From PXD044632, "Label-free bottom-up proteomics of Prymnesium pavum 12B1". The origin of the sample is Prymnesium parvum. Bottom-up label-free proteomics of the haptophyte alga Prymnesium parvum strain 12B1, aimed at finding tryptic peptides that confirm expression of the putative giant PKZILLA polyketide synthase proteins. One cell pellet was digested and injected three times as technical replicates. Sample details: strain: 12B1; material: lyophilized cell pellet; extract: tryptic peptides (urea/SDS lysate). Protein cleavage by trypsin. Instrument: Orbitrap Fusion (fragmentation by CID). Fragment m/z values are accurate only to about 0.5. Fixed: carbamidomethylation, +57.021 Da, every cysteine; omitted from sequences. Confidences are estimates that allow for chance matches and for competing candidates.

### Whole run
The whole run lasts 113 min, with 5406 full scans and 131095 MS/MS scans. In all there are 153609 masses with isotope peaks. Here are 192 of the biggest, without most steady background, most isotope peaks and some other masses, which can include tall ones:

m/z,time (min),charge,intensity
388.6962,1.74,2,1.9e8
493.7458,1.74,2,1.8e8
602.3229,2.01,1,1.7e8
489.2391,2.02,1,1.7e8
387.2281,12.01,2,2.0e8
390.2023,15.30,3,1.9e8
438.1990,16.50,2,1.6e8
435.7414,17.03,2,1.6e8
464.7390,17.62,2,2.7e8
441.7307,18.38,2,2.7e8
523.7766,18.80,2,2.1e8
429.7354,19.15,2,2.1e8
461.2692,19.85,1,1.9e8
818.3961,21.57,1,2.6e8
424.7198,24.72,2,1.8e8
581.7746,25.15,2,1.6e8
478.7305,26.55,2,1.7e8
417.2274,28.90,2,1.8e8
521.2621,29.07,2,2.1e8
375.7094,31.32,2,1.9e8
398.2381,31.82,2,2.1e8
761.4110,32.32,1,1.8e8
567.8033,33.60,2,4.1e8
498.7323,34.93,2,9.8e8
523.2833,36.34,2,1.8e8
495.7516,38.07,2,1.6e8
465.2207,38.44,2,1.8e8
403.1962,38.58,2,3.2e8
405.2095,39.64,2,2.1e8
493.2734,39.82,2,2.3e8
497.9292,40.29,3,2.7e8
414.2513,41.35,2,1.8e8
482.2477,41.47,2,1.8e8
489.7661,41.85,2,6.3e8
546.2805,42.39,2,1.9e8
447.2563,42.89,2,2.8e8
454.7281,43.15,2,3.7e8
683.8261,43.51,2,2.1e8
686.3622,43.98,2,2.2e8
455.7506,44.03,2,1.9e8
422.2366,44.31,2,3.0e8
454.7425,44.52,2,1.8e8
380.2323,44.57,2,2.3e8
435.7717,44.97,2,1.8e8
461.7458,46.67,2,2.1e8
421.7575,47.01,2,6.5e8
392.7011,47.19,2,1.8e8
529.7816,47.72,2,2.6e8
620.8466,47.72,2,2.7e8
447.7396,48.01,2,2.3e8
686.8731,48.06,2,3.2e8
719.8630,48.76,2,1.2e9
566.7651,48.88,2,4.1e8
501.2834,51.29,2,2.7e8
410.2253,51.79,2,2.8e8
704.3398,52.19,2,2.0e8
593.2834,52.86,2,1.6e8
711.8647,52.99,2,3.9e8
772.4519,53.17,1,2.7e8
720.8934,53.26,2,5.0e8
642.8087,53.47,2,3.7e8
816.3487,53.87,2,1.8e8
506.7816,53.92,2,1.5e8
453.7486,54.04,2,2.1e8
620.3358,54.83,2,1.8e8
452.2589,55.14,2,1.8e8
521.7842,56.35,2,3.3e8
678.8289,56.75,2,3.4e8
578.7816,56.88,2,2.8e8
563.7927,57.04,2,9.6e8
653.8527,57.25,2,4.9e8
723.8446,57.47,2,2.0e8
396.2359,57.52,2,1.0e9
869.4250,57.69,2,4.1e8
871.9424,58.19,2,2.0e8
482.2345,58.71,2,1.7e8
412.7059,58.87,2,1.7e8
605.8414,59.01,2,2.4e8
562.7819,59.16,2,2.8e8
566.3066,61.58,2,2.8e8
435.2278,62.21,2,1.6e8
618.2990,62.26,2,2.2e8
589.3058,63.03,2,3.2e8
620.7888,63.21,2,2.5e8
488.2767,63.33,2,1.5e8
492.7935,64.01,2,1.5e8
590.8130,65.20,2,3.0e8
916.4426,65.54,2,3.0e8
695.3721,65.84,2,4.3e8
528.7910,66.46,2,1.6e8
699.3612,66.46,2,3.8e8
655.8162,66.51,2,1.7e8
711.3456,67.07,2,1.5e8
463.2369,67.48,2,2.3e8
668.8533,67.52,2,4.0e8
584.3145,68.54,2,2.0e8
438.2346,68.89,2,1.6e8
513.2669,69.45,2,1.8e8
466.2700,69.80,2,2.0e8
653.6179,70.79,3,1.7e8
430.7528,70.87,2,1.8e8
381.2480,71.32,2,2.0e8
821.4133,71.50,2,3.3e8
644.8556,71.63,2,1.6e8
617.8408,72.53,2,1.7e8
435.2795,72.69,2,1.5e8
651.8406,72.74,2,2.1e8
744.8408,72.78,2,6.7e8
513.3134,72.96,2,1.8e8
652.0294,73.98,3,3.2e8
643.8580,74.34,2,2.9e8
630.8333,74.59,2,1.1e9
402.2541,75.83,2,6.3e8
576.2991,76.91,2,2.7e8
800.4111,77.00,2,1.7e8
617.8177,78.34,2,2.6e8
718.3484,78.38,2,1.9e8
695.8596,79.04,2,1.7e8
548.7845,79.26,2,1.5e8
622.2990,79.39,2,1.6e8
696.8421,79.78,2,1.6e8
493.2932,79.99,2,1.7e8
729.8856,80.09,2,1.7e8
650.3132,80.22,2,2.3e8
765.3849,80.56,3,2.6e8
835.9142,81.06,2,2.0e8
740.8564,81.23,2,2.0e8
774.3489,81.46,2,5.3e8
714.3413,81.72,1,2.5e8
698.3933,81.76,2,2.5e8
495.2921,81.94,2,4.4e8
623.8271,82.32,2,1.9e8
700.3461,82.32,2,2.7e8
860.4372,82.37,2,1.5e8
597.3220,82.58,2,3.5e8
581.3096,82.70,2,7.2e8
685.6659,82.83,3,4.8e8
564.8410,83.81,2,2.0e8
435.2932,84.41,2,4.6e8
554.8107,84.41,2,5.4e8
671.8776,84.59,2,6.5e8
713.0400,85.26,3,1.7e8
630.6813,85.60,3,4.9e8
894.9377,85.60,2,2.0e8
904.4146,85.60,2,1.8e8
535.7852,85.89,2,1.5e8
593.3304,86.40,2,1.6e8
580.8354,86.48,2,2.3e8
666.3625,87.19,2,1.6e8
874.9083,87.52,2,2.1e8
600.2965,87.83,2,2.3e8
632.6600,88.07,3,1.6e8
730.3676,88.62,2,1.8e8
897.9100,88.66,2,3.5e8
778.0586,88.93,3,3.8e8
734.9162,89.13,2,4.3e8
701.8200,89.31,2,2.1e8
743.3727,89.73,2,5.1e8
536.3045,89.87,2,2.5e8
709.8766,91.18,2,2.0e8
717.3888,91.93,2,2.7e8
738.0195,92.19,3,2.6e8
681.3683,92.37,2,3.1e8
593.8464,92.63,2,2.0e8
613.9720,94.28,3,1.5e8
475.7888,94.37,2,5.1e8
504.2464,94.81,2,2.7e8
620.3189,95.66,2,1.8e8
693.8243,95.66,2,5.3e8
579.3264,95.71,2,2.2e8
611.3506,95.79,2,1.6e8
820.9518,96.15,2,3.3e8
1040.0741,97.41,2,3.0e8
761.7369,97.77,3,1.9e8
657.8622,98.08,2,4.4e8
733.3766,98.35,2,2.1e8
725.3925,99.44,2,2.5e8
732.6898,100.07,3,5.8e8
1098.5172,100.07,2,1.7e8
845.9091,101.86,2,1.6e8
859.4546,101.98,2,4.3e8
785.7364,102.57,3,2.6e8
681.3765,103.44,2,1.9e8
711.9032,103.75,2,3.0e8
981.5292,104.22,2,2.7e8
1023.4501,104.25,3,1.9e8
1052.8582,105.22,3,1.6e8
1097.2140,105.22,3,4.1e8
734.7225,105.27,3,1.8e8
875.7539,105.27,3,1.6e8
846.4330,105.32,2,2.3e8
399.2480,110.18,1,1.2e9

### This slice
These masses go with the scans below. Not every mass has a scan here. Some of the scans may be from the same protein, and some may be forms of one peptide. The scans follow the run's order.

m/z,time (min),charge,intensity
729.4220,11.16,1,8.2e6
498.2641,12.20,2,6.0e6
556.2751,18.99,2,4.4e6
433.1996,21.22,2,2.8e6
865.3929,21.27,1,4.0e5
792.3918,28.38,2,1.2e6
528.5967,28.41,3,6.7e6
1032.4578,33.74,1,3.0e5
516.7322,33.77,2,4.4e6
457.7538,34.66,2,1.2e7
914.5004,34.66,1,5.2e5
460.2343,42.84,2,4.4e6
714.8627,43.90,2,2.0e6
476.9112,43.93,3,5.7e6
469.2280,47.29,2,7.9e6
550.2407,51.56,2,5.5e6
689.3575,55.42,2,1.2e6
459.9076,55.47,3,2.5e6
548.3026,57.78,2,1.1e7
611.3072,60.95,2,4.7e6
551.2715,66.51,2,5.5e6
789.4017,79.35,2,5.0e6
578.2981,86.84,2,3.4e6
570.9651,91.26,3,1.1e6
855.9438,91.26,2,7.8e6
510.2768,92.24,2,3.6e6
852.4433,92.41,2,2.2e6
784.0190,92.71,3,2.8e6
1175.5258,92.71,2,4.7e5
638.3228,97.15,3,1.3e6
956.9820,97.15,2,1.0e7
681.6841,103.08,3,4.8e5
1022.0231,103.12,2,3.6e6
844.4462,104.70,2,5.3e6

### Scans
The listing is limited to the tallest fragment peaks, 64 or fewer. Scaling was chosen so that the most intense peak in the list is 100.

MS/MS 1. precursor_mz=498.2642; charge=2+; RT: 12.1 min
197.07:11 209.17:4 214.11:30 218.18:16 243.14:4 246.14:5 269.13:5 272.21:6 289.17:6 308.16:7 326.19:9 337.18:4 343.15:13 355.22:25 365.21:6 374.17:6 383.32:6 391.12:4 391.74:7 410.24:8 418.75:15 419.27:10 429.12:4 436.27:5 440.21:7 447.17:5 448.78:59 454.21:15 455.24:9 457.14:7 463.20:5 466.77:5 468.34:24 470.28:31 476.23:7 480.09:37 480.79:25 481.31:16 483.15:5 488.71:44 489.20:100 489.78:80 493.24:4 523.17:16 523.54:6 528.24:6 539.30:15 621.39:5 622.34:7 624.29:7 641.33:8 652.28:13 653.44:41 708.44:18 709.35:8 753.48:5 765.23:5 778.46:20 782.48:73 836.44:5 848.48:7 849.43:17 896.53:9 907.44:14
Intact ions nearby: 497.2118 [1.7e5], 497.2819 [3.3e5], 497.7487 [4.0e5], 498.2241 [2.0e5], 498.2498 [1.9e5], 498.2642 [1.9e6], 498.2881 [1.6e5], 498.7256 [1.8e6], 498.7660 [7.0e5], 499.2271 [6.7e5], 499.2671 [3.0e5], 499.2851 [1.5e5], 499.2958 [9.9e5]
Rank 1: VNENALHAK
How sure: confident
Protein: Glutamate synthase [NADH] (AB1Y20_018047, A0AB34JQM8)
Marked peaks:
489.20  p-H2O++
782.48  y7
448.78  y8++
653.44  y6
214.11  b2
355.22  y3
468.34  y4
778.46  b7
849.43  b8
218.18  y2
539.30  y5
343.15  b3
197.07  b2-NH3
326.19  b3-NH3
896.53  y8
641.33  b6
624.29  b6-NH3
440.21  b4-NH3
391.74  y7++
457.14  b4
528.24  b5
337.18  y3-H2O

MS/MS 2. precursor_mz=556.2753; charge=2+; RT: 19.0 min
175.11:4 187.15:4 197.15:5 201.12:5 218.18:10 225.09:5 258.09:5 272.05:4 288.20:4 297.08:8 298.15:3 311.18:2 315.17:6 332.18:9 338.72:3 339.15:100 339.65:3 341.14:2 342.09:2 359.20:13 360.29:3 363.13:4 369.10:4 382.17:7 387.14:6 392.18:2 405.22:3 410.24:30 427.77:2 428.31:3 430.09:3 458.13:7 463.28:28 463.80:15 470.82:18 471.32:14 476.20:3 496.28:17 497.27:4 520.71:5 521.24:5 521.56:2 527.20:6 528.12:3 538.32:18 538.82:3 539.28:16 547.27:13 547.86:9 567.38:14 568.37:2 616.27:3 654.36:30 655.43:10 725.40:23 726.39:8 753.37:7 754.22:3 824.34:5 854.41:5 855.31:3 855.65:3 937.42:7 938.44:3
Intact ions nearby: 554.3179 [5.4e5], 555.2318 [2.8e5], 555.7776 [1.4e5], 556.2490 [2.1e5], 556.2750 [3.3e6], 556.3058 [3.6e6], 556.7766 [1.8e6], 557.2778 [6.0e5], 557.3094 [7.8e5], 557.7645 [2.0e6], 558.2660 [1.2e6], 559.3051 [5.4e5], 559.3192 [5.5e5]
Rank 1: ADAEASAHALR
How sure: confident
Protein: Glutamate synthase [NADH] (AB1Y20_018047, A0AB34JQM8)
Marked peaks:
654.36  y6
463.28  y9++
725.40  y7
496.28  y4
567.38  y5
359.20  y3
547.27  p-H2O++
655.43  y6 isotope
726.39  y7 isotope
937.42  b10
753.37  b8
458.13  b5
387.14  b4
527.20  b6-H2O
258.09  b3
854.41  y8
520.71  y10++
824.34  b9
288.20  y2
497.27  y4 isotope
187.15  b2
369.10  b4-H2O
175.11  y1
360.29  y3 isotope
754.22  b8 isotope
938.44  b10 isotope
855.31  y8 isotope
528.12  b6-H2O isotope
616.27  b7
568.37  y5 isotope
427.77  y8++

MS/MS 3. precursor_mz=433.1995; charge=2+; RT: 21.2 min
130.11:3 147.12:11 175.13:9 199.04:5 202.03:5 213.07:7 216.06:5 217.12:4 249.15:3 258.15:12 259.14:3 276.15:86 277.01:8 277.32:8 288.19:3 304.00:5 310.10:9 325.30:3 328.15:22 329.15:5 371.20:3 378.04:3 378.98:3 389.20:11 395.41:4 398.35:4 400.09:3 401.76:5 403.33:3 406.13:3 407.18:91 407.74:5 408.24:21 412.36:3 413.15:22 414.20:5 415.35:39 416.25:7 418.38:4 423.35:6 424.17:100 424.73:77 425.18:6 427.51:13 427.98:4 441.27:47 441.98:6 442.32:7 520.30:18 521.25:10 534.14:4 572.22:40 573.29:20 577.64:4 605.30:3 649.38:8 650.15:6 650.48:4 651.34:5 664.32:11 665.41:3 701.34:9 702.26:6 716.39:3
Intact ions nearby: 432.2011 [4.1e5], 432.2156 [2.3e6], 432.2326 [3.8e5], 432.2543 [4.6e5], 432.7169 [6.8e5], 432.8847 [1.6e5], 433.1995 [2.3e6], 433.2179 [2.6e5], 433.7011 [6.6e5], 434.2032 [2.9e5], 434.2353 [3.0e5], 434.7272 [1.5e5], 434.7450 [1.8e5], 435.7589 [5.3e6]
Rank 1: ESELMEK
How sure: confident
Protein: Glutamate synthase [NADH] (AB1Y20_018047, A0AB34JQM8)
Marked peaks:
424.17  p-H2O++
407.18  y3
276.15  y2
441.27  b4-H2O
572.22  b5-H2O
328.15  b3-H2O
573.29  b5-H2O isotope
520.30  y4
258.15  y2-H2O
147.12  y1
389.20  y3-H2O
701.34  b6-H2O
649.38  y5
199.04  b2-H2O
217.12  b2
130.11  y1-NH3

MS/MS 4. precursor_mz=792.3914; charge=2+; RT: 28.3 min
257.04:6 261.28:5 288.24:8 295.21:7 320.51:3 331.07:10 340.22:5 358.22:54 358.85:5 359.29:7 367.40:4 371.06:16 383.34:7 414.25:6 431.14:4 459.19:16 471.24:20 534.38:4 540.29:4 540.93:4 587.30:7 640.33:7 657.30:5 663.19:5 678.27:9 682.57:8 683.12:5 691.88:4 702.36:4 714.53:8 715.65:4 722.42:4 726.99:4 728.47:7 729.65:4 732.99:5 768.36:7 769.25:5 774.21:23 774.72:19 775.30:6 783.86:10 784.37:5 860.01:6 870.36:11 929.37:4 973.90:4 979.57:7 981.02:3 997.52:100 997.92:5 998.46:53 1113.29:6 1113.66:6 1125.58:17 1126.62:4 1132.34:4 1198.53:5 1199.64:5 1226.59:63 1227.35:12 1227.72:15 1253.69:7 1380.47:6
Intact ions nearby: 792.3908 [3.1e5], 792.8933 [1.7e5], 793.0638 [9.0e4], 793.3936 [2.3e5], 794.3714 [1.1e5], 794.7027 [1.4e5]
Rank 1: MAQGAKPGEGGELPGGK
How sure: confident
Protein: Glutamate synthase [NADH] (AB1Y20_018047, A0AB34JQM8)
Marked peaks:
997.52  y11
1226.59  b13
358.22  y4
471.24  y5
1125.58  y12
371.06  b4-NH3
459.19  b5
870.36  b9
331.07  b3
587.30  b6
640.33  y7-NH3
979.57  y11-H2O
1253.69  y14
261.28  y3
657.30  y7
340.22  y4-H2O
431.14  a5
726.99  y16++
1126.62  y12 isotope

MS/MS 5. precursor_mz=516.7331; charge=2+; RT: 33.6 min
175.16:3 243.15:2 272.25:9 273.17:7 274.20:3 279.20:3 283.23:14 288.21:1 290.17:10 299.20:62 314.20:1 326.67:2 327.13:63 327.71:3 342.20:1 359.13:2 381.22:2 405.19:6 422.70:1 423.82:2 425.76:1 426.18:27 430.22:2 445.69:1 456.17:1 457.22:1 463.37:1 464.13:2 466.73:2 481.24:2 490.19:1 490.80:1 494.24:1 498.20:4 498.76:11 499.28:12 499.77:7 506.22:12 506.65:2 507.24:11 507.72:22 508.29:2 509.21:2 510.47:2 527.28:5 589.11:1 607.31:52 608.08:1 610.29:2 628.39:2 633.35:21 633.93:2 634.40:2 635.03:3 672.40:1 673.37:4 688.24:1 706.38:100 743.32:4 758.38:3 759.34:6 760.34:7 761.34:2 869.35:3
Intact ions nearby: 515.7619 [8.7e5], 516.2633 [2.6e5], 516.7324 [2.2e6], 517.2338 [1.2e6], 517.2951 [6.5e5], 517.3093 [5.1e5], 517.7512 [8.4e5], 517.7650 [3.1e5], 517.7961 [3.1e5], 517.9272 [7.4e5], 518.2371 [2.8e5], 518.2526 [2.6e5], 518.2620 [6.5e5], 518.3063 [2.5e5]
Rank 1: YYVTTDDR
How sure: confident
Protein: Glutamate synthase [NADH] (AB1Y20_018047, A0AB34JQM8)
Marked peaks:
706.38  y6
327.13  b2
299.20  a2
607.31  y5
426.18  b3
507.72  p-H2O++
506.22  y4
499.28  a4
290.17  y2
272.25  y2-H2O
405.19  y3
527.28  b4
743.32  b6
175.16  y1
869.35  y7
610.29  b5-H2O

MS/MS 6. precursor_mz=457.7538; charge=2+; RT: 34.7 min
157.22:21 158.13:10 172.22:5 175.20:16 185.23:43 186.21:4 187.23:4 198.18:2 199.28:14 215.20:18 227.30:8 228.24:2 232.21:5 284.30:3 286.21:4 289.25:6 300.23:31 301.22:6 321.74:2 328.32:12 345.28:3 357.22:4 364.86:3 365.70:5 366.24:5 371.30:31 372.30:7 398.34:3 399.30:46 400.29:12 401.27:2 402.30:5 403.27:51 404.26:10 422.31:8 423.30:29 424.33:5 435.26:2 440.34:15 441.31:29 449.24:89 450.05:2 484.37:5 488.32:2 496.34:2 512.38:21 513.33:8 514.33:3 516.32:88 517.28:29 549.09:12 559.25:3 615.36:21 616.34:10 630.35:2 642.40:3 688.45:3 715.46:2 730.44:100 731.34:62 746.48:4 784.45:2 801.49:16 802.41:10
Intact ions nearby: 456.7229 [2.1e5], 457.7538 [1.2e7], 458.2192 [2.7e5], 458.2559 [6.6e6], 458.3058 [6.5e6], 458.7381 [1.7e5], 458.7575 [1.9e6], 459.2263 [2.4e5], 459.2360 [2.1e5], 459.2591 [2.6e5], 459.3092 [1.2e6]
Rank 1: IADVINNR
How sure: confident
Protein: Glutamate synthase [NADH] (AB1Y20_018047, A0AB34JQM8)
Marked peaks:
730.44  y6
449.24  p-H2O++
516.32  y4
731.34  y6 isotope
403.27  y3
399.30  b4
185.23  b2
300.23  b3
517.28  y4 isotope
512.38  b5
615.36  y5
157.22  a2 or y1-H2O
175.20  y1
801.49  y7
400.29  b4 isotope
404.26  y3 isotope
802.41  y7 isotope
616.34  y5 isotope
513.33  b5 isotope
289.25  y2
484.37  a5
784.45  y7-NH3

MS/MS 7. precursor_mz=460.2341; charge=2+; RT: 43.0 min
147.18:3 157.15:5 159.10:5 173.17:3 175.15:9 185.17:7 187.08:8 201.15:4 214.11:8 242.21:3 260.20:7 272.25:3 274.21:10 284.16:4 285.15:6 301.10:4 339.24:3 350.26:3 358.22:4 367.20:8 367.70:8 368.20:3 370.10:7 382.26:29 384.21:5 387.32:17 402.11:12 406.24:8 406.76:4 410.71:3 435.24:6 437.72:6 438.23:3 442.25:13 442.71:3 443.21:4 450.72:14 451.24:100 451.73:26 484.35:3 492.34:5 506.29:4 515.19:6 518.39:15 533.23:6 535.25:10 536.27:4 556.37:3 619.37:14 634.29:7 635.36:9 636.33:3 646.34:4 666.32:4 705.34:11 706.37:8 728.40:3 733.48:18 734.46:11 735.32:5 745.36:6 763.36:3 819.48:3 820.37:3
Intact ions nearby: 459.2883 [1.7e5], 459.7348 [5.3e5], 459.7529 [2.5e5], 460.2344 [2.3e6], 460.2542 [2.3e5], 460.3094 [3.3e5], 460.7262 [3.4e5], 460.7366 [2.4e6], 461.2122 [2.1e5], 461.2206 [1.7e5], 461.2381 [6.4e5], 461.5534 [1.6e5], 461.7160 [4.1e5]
Rank 1: DANTMLVR
How sure: confident
Protein: Glutamate synthase [NADH] (AB1Y20_018047, A0AB34JQM8)
Marked peaks:
451.24  p-H2O++
733.48  y6
387.32  y3
518.39  y4
619.37  y5
402.11  b4
734.46  y6 isotope
274.21  y2
175.15  y1
367.20  y6++
187.08  b2
533.23  b5
515.19  b5-H2O
745.36  b7
157.15  y1-H2O
159.10  a2
384.21  b4-H2O
646.34  b6
301.10  b3
284.16  b3-NH3
728.40  b7-NH3

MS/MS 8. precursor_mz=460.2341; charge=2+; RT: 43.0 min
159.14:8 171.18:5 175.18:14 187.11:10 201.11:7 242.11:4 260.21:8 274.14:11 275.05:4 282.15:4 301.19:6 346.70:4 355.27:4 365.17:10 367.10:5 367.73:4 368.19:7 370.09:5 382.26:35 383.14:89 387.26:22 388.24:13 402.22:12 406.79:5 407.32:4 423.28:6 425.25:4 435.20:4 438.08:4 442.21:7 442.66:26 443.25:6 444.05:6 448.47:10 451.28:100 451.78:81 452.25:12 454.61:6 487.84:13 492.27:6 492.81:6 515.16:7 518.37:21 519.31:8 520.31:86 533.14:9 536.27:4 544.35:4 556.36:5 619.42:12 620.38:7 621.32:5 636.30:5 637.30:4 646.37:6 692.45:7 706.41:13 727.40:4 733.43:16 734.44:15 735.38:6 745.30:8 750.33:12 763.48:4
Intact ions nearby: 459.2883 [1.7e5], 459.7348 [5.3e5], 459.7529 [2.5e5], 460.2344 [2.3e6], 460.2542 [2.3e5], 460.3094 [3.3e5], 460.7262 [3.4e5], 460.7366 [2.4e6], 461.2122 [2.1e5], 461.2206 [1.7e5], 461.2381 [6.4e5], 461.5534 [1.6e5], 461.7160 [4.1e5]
The same precursor as scan 7 and at about the same time. The peaks in common include that scan's b6, b7, y1, y2, y3, y4, y5 and y6.
Rank 1: DANTMLVR
How sure: confident
Protein: Glutamate synthase [NADH] (AB1Y20_018047, A0AB34JQM8)
Marked peaks:
451.28  p-H2O++
387.26  y3
518.37  y4
733.43  y6
175.18  y1
402.22  b4
619.42  y5
274.14  y2
187.11  b2
533.14  b5
519.31  y4 isotope
745.30  b7
159.14  a2
515.16  b5-H2O
620.38  y5 isotope
646.37  b6
727.40  b7-H2O

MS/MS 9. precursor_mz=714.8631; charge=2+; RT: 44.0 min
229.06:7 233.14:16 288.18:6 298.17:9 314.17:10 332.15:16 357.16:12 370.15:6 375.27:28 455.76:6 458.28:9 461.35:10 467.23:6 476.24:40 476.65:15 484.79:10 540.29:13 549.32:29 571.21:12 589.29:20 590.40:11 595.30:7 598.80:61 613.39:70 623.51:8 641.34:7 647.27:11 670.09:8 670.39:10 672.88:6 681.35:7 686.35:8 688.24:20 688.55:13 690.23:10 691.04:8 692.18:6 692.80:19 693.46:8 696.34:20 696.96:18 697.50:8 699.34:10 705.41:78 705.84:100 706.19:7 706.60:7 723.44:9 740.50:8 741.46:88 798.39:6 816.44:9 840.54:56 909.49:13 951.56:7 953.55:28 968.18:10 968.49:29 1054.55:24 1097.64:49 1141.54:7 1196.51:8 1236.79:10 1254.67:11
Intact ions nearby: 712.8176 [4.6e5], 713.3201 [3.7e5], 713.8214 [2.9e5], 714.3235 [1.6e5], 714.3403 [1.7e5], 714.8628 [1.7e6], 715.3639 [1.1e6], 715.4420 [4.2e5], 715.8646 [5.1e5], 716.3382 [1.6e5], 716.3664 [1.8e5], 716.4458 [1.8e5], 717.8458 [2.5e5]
Rank 1: TMVEQVQHTSIR
How sure: confident
Protein: Glutamate synthase [NADH] (AB1Y20_018047, A0AB34JQM8)
Marked peaks:
705.84  p-H2O++
741.46  y6
613.39  y5
598.80  y10++
840.54  y7
1097.64  y9
476.24  y4
968.49  y8
549.32  y9++
375.27  y3
953.55  b8
1054.55  b9
589.29  b5
688.24  b6
233.14  b2
332.15  b3
571.21  b5-H2O
1254.67  b11
484.79  y8++
314.17  b3-H2O
461.35  b4
670.39  b6-H2O
458.28  y4-H2O
816.44  b7
723.44  y6-H2O
1141.54  b10
595.30  y5-H2O
951.56  y8-NH3
288.18  y2
798.39  b7-H2O

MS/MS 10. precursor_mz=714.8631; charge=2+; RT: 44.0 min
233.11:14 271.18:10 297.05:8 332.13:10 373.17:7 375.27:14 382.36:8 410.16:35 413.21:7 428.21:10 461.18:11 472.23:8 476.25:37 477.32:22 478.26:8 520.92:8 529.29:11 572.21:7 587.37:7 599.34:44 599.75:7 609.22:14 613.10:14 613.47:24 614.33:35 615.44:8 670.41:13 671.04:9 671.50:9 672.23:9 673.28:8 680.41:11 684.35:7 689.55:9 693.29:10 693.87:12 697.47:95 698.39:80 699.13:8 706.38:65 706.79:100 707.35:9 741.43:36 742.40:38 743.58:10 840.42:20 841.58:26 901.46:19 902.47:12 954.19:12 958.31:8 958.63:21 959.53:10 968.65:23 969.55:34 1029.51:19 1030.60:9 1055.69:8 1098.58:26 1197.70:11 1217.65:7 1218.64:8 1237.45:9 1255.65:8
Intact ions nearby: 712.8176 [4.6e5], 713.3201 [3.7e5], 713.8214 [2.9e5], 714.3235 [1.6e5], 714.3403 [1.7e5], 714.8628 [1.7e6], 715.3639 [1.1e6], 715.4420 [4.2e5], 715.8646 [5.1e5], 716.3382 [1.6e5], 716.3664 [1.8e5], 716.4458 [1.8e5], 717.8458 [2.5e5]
The same precursor as scan 9 and at about the same time. The peaks in common include scan 9's b3, b4, y3, y4, y5, y6, y7 and y8.
Rank 1: TMVEQVQHTSIR
How sure: confident
Protein: Glutamate synthase [NADH] (AB1Y20_018047, A0AB34JQM8)
Marked peaks:
706.79  p-NH3++
476.25  y4
741.43  y6
613.47  y5
968.65  y8
840.42  y7
233.11  b2
375.27  y3
670.41  b6-H2O
461.18  b4
332.13  b3
271.18  y2-NH3
572.21  b5-NH3

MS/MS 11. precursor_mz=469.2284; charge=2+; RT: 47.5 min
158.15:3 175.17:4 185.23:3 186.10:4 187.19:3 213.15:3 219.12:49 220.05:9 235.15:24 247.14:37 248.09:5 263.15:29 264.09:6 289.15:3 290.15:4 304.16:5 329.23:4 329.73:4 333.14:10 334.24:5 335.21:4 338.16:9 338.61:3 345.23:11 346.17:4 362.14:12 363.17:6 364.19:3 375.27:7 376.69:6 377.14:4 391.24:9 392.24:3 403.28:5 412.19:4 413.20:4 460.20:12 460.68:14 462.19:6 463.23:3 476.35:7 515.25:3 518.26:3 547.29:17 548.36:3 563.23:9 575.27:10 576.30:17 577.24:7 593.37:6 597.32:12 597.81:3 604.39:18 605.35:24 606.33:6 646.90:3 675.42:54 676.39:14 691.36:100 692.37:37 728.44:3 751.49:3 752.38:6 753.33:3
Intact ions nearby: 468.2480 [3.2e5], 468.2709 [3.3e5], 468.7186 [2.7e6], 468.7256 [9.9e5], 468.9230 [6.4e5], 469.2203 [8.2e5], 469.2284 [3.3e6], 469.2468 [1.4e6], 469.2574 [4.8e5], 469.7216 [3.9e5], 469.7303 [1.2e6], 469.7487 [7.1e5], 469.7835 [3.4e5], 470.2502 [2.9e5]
Rank 1: FVGACLDR
How sure: confident
Protein: Glutamate synthase [NADH] (AB1Y20_018047, A0AB34JQM8)
Marked peaks:
691.36  y6
219.12  a2
247.14  b2
692.37  y6 isotope
460.20  p-H2O++
563.23  y4
375.27  b4
304.16  b3
403.28  y3
175.17  y1
290.15  y2
158.15  y1-NH3

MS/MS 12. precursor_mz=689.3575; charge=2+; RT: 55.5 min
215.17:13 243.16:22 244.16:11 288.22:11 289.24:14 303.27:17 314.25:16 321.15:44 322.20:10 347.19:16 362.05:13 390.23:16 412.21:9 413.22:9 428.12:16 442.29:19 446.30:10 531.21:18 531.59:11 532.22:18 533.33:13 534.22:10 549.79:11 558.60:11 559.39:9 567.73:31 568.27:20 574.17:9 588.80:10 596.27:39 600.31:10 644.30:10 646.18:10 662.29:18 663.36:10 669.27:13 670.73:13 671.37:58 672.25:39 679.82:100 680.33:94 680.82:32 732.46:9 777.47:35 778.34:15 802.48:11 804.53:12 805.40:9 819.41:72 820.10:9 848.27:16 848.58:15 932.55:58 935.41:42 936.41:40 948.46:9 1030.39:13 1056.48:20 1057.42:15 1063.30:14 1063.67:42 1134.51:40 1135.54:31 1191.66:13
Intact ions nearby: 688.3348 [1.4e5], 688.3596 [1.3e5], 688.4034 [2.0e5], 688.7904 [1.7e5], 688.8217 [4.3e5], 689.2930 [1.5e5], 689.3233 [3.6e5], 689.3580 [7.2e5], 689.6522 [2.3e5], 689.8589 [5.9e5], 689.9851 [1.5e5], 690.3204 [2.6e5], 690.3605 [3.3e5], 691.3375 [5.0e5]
Rank 1: SVGAMLSNEVSKR
How sure: confident
Protein: Glutamate synthase [NADH] (AB1Y20_018047, A0AB34JQM8)
Marked peaks:
680.33  p-H2O++
819.41  y7
932.55  y8
1063.67  y9
1134.51  y10
596.27  y11++
1135.54  y10 isotope
567.73  y10++
303.27  y2
390.23  y3
428.12  b5-H2O
1191.66  y11
802.48  y7-NH3
646.18  b7 or y12++
446.30  b5
600.31  y5-H2O
732.46  y6

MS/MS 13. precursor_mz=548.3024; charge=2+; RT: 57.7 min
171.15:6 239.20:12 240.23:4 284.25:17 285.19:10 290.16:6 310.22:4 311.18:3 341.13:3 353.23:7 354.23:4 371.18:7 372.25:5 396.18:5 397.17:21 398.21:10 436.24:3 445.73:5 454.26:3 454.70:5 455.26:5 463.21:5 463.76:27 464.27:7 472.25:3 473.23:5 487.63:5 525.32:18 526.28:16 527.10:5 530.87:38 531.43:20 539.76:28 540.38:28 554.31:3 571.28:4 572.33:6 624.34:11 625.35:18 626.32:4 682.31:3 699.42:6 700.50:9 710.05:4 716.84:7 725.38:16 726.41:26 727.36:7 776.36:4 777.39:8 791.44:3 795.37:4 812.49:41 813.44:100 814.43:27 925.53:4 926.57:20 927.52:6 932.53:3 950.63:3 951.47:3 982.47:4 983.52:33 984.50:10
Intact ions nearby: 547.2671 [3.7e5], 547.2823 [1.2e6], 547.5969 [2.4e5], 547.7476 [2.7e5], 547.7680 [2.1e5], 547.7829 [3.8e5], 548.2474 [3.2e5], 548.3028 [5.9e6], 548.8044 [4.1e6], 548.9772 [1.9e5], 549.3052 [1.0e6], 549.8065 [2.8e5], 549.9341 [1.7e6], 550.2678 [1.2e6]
Rank 1: IGISTVQSYK
How sure: confident
Protein: Glutamate synthase [NADH] (AB1Y20_018047, A0AB34JQM8)
Marked peaks:
812.49  y7
397.17  y3
525.32  y4
284.25  b3
725.38  y6
624.34  y5
371.18  b4
353.23  b4-H2O
699.42  b7
171.15  b2
925.53  y8
310.22  y2
571.28  b6
795.37  y7-NH3
982.47  y9
472.25  b5
454.26  b5-H2O
682.31  b7-NH3
932.53  b9-NH3

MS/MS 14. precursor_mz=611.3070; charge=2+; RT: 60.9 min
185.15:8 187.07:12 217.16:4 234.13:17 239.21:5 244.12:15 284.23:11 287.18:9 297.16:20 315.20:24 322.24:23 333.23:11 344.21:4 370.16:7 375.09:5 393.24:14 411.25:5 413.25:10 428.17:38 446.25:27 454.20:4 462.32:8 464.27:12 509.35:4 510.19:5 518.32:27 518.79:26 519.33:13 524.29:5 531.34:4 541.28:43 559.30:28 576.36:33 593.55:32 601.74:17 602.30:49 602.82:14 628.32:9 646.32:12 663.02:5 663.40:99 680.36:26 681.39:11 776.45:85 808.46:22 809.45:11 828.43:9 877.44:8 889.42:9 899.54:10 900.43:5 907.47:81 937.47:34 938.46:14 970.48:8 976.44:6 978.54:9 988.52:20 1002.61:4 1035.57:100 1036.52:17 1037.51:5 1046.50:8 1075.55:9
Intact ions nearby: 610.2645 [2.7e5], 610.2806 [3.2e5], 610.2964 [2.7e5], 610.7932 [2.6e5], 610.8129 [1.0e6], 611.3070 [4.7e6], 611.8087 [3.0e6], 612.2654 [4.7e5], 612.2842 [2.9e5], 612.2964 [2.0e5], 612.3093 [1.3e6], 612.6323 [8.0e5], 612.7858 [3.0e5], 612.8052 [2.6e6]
Against scan 12, the neutral mass is about 156.10 Da lighter. Recurring here: that scan's b5. Shifted by that mass: that scan's y3 to 234.13 (y2 here), y6 to 576.36 (y5 here), y7 to 663.40 (y6 here), y8 to 776.45 (y7 here), y9 to 907.47 (y8 here).
Rank 1: SVGAMLSNEVSK
How sure: confident
Protein: Glutamate synthase [NADH] (AB1Y20_018047, A0AB34JQM8)
Marked peaks:
1035.57  y10
663.40  y6
776.45  y7
907.47  y8
602.30  p-H2O++
541.28  b6-H2O
428.17  b5-H2O
576.36  y5
559.30  b6
518.32  y10++
446.25  b5
315.20  b4
988.52  b10
297.16  b4-H2O
234.13  y2
1036.52  y10 isotope
244.12  b3
187.07  b2
646.32  b7
333.23  y3
978.54  y9
287.18  a4
628.32  b7-H2O
889.42  b9
1075.55  b11
970.48  b10-H2O
462.32  y4
454.20  y8++
217.16  y2-NH3
509.35  y10-H2O++
531.34  a6

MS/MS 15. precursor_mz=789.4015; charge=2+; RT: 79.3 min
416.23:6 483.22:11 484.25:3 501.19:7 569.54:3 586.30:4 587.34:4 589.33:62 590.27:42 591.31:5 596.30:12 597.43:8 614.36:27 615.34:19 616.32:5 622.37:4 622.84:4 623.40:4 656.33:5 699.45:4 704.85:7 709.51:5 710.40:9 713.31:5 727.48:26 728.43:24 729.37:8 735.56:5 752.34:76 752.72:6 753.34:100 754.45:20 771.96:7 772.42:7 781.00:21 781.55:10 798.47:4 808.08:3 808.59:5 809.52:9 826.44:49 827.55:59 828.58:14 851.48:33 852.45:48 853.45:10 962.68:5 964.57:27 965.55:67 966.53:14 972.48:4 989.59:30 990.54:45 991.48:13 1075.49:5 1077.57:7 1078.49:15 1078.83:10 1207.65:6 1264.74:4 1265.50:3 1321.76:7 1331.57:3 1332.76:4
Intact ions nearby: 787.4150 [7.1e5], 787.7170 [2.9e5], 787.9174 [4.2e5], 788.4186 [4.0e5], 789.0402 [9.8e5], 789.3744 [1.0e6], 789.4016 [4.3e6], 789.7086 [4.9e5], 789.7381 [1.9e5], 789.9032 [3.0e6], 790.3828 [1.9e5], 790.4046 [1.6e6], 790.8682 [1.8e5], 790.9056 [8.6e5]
Rank 1: GLSGGEIIVYPDETK
How sure: fairly confident
Protein: Glutamate synthase [NADH] (AB1Y20_018047, A0AB34JQM8)
Marked peaks:
752.34  y6
589.33  y5
826.44  b9
851.48  y7
989.59  b10
614.36  b7
964.57  y8
727.48  b8
596.30  b7-H2O
483.22  b6-H2O
809.52  b9-NH3
1077.57  y9
501.19  b6
808.59  b9-H2O
709.51  b8-H2O
699.45  a8
798.47  a9

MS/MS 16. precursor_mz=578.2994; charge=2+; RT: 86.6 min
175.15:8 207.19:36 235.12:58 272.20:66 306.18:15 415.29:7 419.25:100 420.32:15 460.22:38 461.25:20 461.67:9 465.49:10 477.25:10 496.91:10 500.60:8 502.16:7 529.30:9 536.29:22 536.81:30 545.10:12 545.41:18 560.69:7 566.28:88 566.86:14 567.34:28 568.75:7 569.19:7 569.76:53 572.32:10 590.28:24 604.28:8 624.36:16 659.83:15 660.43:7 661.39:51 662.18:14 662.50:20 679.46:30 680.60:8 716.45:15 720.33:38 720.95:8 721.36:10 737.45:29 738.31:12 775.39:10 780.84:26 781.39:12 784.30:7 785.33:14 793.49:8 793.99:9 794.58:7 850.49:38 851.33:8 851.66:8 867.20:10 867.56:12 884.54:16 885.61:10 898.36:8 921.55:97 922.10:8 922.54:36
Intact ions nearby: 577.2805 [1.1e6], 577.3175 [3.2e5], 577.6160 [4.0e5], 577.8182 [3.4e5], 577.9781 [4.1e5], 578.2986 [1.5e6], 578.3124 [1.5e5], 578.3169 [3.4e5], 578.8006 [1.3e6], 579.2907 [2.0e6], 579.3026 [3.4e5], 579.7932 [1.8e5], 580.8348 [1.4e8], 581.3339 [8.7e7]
Rank 1: YAAGNIFFPR
How sure: confident
Protein: Glutamate synthase [NADH] (AB1Y20_018047, A0AB34JQM8)
Marked peaks:
419.25  y3
921.55  y8
566.28  y4
272.20  y2
235.12  b2
569.76  p-H2O++
850.49  y7
460.22  b5-NH3
720.33  b7-NH3
207.19  a2
679.46  y5
737.45  b7
590.28  b6
884.54  b8
306.18  b3
420.32  y3 isotope
738.31  b7 isotope
477.25  b5
885.61  b8 isotope
572.32  b6-H2O
496.91  y9++
175.15  y1
851.33  y7 isotope
680.60  y5 isotope
793.49  y6

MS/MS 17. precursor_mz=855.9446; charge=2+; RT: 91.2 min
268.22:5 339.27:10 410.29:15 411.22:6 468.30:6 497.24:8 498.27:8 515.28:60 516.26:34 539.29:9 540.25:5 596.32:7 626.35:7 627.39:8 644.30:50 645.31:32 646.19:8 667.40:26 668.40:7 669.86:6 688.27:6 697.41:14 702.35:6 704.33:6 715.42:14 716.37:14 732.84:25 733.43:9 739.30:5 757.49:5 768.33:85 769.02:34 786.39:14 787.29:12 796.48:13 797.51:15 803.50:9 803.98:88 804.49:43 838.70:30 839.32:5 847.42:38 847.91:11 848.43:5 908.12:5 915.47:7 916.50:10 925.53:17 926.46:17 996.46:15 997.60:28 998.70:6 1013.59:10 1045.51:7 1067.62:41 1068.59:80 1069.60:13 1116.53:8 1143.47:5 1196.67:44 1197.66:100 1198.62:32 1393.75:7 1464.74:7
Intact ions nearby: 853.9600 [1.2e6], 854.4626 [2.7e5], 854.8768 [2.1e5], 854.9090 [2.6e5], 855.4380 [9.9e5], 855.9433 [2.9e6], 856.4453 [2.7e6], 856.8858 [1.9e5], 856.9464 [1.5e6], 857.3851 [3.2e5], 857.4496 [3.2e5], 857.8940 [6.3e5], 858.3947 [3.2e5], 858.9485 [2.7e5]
Rank 1: VLAQLAAEEAAEPVAAAS
How sure: fairly confident
Protein: Glutamate synthase [NADH] (AB1Y20_018047, A0AB34JQM8)
Marked peaks:
515.28  y6
644.30  y7
1196.67  b12
1067.62  b11
847.42  p-H2O++
667.40  b7
925.53  b9
996.46  b10
786.39  y9
715.42  y8
697.41  y8-H2O
796.48  b8
847.91  p-NH3++
497.24  y6-H2O
627.39  y7-NH3
596.32  b6
915.47  y10
668.40  b7 isotope
626.35  y7-H2O

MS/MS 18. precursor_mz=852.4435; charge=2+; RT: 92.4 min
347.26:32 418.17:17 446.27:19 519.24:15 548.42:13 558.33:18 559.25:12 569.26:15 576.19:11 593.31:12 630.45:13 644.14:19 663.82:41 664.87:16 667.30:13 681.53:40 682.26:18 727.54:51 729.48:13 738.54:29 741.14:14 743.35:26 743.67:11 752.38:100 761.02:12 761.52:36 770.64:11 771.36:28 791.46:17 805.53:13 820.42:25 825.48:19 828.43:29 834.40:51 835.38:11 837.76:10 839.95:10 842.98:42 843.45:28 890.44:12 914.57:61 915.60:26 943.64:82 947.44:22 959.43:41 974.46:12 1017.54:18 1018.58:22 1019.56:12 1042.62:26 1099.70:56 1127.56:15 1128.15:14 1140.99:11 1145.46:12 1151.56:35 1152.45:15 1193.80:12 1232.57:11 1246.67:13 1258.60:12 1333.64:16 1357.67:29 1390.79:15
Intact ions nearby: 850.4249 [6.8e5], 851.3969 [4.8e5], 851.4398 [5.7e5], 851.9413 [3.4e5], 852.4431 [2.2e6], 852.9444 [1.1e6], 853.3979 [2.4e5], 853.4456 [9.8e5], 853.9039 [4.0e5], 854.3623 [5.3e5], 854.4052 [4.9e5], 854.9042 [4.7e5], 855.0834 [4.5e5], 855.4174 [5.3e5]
Rank 1: EALGSM(+15.99)GVDTPLAVLSK
How sure: confident
Protein: Glutamate synthase [NADH] (AB1Y20_018047, A0AB34JQM8)
Marked peaks:
752.38  y15++
943.64  y9
1099.70  y11
727.54  y7
842.98  p-H2O++
959.43  b10-H2O
761.52  b8
347.26  y3
828.43  y8
1357.67  b14
1042.62  y10
743.35  b8-H2O
446.27  y4
1333.64  y13
1390.79  y14
630.45  y6
1246.67  y12
1258.60  b13

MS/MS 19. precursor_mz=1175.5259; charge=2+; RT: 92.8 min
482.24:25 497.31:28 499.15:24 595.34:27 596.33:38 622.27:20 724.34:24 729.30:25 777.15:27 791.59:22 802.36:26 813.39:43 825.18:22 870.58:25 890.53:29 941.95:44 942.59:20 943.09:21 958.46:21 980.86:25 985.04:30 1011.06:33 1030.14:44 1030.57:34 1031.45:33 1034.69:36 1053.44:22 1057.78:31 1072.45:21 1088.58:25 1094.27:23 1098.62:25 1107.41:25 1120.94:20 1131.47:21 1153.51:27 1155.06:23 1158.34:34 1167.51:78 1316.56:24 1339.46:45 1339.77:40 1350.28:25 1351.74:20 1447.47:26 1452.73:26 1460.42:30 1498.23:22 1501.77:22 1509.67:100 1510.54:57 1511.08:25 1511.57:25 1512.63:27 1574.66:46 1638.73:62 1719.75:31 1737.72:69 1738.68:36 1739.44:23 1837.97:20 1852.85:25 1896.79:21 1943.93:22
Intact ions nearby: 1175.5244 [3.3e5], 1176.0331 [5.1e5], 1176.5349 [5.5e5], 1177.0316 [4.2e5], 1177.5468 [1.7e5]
Rank 1: NSGALAVVEGIGDHGCEYMTGGR
How sure: confident
Protein: Glutamate synthase [NADH] (AB1Y20_018047, A0AB34JQM8)
Marked peaks:
1509.67  y14
1167.51  y10
1737.72  y16
1638.73  y15
1510.54  y14 isotope
1339.46  y12
813.39  y7
596.33  b7-NH3
1738.68  y16 isotope
1030.57  y9
1011.06  y19++
497.31  b6-NH3
595.34  b7-H2O
1452.73  y13
1088.58  b22++
870.58  a10
1943.93  b19-NH3

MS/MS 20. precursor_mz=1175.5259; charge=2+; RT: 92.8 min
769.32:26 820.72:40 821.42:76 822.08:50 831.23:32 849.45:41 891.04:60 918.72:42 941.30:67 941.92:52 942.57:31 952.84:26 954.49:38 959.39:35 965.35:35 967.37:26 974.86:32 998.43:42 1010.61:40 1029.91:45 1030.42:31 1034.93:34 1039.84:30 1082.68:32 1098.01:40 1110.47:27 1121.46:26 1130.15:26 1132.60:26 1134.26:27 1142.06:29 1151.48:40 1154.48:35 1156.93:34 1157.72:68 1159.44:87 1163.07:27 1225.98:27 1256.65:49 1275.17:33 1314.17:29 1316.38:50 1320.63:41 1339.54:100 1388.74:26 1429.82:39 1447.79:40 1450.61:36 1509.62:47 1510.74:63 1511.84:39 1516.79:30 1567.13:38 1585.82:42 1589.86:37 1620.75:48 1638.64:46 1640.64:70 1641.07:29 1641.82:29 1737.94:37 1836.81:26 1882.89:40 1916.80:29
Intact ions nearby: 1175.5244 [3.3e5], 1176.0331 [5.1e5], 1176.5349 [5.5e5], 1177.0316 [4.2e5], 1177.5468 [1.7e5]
Same precursor as scan 19 and at about the same time. The peaks in common include scan 19's y9, y12, y14, y15 and y16.
Rank 1: NSGALAVVEGIGDHGCEYMTGGR
How sure: fairly confident
Protein: Glutamate synthase [NADH] (AB1Y20_018047, A0AB34JQM8)
Marked peaks:
1339.54  y12
1509.62  y14
1638.64  y15
1320.63  b14
954.49  y18++
1737.94  y16
1030.42  y9
769.32  b16++
1836.81  y17

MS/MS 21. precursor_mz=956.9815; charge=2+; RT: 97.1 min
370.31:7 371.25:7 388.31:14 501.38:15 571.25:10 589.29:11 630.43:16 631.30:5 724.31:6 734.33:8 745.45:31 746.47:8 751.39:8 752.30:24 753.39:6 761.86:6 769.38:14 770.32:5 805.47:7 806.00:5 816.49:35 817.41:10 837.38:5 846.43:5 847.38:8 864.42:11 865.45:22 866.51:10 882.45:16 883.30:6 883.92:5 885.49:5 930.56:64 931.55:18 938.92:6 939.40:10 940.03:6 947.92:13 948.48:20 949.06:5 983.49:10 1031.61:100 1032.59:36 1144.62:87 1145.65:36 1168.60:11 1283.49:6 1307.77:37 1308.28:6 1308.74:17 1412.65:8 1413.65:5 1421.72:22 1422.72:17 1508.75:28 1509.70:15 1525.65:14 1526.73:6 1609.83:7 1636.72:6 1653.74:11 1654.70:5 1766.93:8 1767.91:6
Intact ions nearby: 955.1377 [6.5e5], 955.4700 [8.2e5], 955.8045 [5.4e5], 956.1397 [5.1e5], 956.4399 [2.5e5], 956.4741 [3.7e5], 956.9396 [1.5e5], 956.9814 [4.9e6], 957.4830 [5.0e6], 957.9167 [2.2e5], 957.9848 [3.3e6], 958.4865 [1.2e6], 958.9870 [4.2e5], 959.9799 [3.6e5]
Rank 1: FGVTSNYLTNADELQIK
How sure: confident
Protein: Glutamate synthase [NADH] (AB1Y20_018047, A0AB34JQM8)
Marked peaks:
1031.61  y9
1144.62  y10
930.56  y8
1307.77  y11
1032.59  y9 isotope
1145.65  y10 isotope
816.49  y7
745.45  y6
1508.75  y13
752.30  b7-NH3
865.45  b8-NH3
1421.72  y12
931.55  y8 isotope
1422.72  y12 isotope
630.43  y5
882.45  b8
1509.70  y13 isotope
501.38  y4
1525.65  b14
769.38  b7
388.31  y3
947.92  p-H2O++
1168.60  b11
1653.74  b15
864.42  b8-H2O
589.29  b6-NH3
983.49  b9
866.51  b8-NH3 isotope
817.41  y7 isotope
746.47  y6 isotope
751.39  b7-H2O
1766.93  b16
1412.65  b13
370.31  y3-H2O
805.47  y14++
1609.83  y14
1526.73  b14 isotope
1767.91  b16 isotope
1283.49  b12
1636.72  b15-NH3
883.30  b8 isotope
753.39  b7-NH3 isotope
1654.70  b15 isotope
1413.65  b13 isotope
770.32  b7 isotope
631.30  y5 isotope

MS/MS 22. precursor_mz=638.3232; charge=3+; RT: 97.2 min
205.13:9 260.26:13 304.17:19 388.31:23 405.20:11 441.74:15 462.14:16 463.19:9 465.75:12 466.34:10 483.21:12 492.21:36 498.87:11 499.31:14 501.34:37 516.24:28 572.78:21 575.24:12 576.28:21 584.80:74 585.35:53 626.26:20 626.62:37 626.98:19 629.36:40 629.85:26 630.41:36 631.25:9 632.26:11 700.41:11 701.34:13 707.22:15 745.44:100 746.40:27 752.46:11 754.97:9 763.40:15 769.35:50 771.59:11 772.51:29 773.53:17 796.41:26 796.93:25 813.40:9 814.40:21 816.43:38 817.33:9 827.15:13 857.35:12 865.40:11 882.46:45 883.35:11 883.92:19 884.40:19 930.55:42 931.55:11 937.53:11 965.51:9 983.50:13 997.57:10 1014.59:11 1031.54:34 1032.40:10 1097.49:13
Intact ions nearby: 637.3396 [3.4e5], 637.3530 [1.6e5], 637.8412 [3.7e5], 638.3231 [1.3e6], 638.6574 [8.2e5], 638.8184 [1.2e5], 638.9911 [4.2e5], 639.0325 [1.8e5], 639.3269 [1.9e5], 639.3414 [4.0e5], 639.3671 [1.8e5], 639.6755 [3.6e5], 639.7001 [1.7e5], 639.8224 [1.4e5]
The same neutral mass as scan 21, in a different charge state and at about the same time. Shared peaks include that scan's b9, y3, y4, y5, y6, y7, y8 and y9.
Rank 1: FGVTSNYLTNADELQIK
How sure: confident
Protein: Glutamate synthase [NADH] (AB1Y20_018047, A0AB34JQM8)
Marked peaks:
745.44  y6
584.80  b11++
769.35  b7
882.46  b8
930.55  y8
816.43  y7
501.34  y4
630.41  y5
492.21  b5 or b9++
1031.54  y9
516.24  y9++
746.40  y6 isotope
388.31  y3
572.78  y10++
884.40  b16++
304.17  b3
441.74  b8++
763.40  b14++
983.50  b9
260.26  y2
1097.49  b10
465.75  y8++
883.35  b8 isotope
405.20  b4
931.55  y8 isotope
1032.40  y9 isotope
817.33  y7 isotope
205.13  b2
631.25  y5 isotope
965.51  b9-H2O

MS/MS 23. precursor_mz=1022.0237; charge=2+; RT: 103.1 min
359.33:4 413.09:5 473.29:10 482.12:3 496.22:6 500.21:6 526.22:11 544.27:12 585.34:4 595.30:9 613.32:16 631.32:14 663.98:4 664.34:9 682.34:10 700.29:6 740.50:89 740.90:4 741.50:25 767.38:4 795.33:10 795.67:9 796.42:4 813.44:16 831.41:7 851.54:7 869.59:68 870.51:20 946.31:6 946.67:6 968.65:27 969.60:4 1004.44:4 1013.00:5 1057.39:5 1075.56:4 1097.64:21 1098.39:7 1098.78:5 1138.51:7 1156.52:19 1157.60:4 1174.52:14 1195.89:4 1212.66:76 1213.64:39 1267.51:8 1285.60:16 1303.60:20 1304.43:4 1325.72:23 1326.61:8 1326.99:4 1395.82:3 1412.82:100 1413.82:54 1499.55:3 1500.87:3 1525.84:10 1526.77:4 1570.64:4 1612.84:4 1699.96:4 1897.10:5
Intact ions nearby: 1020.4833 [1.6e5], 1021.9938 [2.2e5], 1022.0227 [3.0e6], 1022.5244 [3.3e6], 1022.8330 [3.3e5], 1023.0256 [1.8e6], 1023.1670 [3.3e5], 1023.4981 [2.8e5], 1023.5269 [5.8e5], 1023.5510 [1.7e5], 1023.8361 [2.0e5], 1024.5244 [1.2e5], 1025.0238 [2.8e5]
Rank 1: EDVSSISIDEVEPVANIVK
How sure: confident
Protein: Glutamate synthase [NADH] (AB1Y20_018047, A0AB34JQM8)
Marked peaks:
1412.82  y13
740.50  y7
1212.66  y11
869.59  y8
1413.82  y13 isotope
1213.64  y11 isotope
968.65  y9
1325.72  y12
1097.64  y10
1303.60  b12
870.51  y8 isotope
1156.52  b11-H2O
1285.60  b12-H2O
613.32  b6-H2O
813.44  b8-H2O
1174.52  b11
631.32  b6
544.27  y5
526.22  y5-H2O
1525.84  y14
473.29  y4
1326.61  y12 isotope
851.54  y8-H2O
831.41  b8
500.21  b5-H2O
946.31  b9
700.29  b7-H2O
1013.00  p-H2O++
413.09  b4-H2O
1057.39  b10-H2O
1570.64  b15
1075.56  b10
1157.60  b11-H2O isotope
359.33  y3
969.60  y9 isotope
1304.43  b12 isotope
1699.96  y16
1612.84  y15
1526.77  y14 isotope
1395.82  y13-NH3

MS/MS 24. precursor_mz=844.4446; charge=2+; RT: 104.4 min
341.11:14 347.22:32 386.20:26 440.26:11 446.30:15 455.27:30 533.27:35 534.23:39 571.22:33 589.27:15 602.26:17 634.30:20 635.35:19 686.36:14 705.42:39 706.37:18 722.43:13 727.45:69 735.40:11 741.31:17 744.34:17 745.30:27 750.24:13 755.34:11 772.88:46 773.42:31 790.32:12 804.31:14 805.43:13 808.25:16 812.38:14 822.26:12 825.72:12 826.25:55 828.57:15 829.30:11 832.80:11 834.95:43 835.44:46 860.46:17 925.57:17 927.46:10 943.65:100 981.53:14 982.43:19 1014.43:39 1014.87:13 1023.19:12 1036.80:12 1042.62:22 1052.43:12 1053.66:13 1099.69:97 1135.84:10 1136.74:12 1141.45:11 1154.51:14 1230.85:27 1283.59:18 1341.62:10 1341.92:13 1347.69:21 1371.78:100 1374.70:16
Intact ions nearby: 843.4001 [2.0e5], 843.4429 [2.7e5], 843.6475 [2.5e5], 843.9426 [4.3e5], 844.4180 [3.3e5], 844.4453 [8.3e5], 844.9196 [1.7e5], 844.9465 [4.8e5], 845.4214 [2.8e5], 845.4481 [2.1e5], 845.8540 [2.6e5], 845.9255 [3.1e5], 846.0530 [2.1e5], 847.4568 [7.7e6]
Compared with scan 18, this peptide measures about 16.00 Da lighter. The peaks in common include scan 18's y3, y4, y7, y8, y9, y10 and y11. Moved by the same mass: scan 18's b8 to 745.30, b14 to 1341.62, y14 to 1374.70.
Rank 1: EALGSMGVDTPLAVLSK
How sure: confident
Protein: Glutamate synthase [NADH] (AB1Y20_018047, A0AB34JQM8)
Marked peaks:
943.65  y9
1099.69  y11
727.45  y7
835.44  p-H2O++
571.22  b6-H2O
347.22  y3
745.30  b8
1042.62  y10
860.46  b9
925.57  y9-H2O
1374.70  y14
589.27  b6
446.30  y4
828.57  y8
440.26  b5-H2O
1341.62  b14

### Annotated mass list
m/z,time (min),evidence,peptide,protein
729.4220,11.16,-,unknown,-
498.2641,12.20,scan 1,VNENALHAK,Glutamate synthase [NADH] (A0AB34JQM8)
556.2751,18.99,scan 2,ADAEASAHALR,Glutamate synthase [NADH] (A0AB34JQM8)
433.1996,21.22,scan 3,ESELMEK,Glutamate synthase [NADH] (A0AB34JQM8)
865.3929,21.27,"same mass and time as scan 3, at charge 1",ESELMEK,Glutamate synthase [NADH] (A0AB34JQM8)
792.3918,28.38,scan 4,MAQGAKPGEGGELPGGK,Glutamate synthase [NADH] (A0AB34JQM8)
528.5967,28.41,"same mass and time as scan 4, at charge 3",MAQGAKPGEGGELPGGK,Glutamate synthase [NADH] (A0AB34JQM8)
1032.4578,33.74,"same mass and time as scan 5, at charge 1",YYVTTDDR,Glutamate synthase [NADH] (A0AB34JQM8)
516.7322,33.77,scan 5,YYVTTDDR,Glutamate synthase [NADH] (A0AB34JQM8)
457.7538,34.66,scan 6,IADVINNR,Glutamate synthase [NADH] (A0AB34JQM8)
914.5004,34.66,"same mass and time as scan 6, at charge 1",IADVINNR,Glutamate synthase [NADH] (A0AB34JQM8)
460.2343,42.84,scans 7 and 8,DANTMLVR,Glutamate synthase [NADH] (A0AB34JQM8)
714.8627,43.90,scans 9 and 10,TMVEQVQHTSIR,Glutamate synthase [NADH] (A0AB34JQM8)
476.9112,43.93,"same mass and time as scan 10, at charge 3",TMVEQVQHTSIR,Glutamate synthase [NADH] (A0AB34JQM8)
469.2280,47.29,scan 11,FVGACLDR,Glutamate synthase [NADH] (A0AB34JQM8)
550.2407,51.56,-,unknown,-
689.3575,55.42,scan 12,SVGAMLSNEVSKR,Glutamate synthase [NADH] (A0AB34JQM8)
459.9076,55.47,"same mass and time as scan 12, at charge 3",SVGAMLSNEVSKR,Glutamate synthase [NADH] (A0AB34JQM8)
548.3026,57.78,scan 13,IGISTVQSYK,Glutamate synthase [NADH] (A0AB34JQM8)
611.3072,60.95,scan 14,SVGAMLSNEVSK,Glutamate synthase [NADH] (A0AB34JQM8)
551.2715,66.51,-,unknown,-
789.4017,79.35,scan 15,GLSGGEIIVYPDETK,Glutamate synthase [NADH] (A0AB34JQM8)
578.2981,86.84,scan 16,YAAGNIFFPR,Glutamate synthase [NADH] (A0AB34JQM8)
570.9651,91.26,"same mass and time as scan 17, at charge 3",VLAQLAAEEAAEPVAAAS,Glutamate synthase [NADH] (A0AB34JQM8)
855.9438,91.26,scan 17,VLAQLAAEEAAEPVAAAS,Glutamate synthase [NADH] (A0AB34JQM8)
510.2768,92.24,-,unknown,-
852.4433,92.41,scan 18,EALGSM(+15.99)GVDTPLAVLSK,Glutamate synthase [NADH] (A0AB34JQM8)
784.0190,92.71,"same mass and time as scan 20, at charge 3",NSGALAVVEGIGDHGCEYMTGGR,Glutamate synthase [NADH] (A0AB34JQM8)
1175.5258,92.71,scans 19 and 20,NSGALAVVEGIGDHGCEYMTGGR,Glutamate synthase [NADH] (A0AB34JQM8)
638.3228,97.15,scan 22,FGVTSNYLTNADELQIK,Glutamate synthase [NADH] (A0AB34JQM8)
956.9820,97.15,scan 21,FGVTSNYLTNADELQIK,Glutamate synthase [NADH] (A0AB34JQM8)
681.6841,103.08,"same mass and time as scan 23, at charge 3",EDVSSISIDEVEPVANIVK,Glutamate synthase [NADH] (A0AB34JQM8)
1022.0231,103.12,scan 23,EDVSSISIDEVEPVANIVK,Glutamate synthase [NADH] (A0AB34JQM8)
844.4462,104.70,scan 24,EALGSMGVDTPLAVLSK,Glutamate synthase [NADH] (A0AB34JQM8)

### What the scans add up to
- Scans 1, 2, 3, 4, 5, 6, 7, 8, 9, 10, 11, 12, 13, 14, 15, 16, 17, 18, 19, 20, 21, 22, 23 and 24: 19 peptides of Glutamate synthase [NADH] (AB1Y20_018047, A0AB34JQM8). These scans cover residues 71-78, 124-133, 395-402, 410-417, 529-545, 633-643, 747-753, 769-778, 877-888, 895-913, 972-1005, 1227-1235, 1297-1304, 1307-1319, 1365-1379, 1419-1441 and 1534-1551 of its 1551 residues.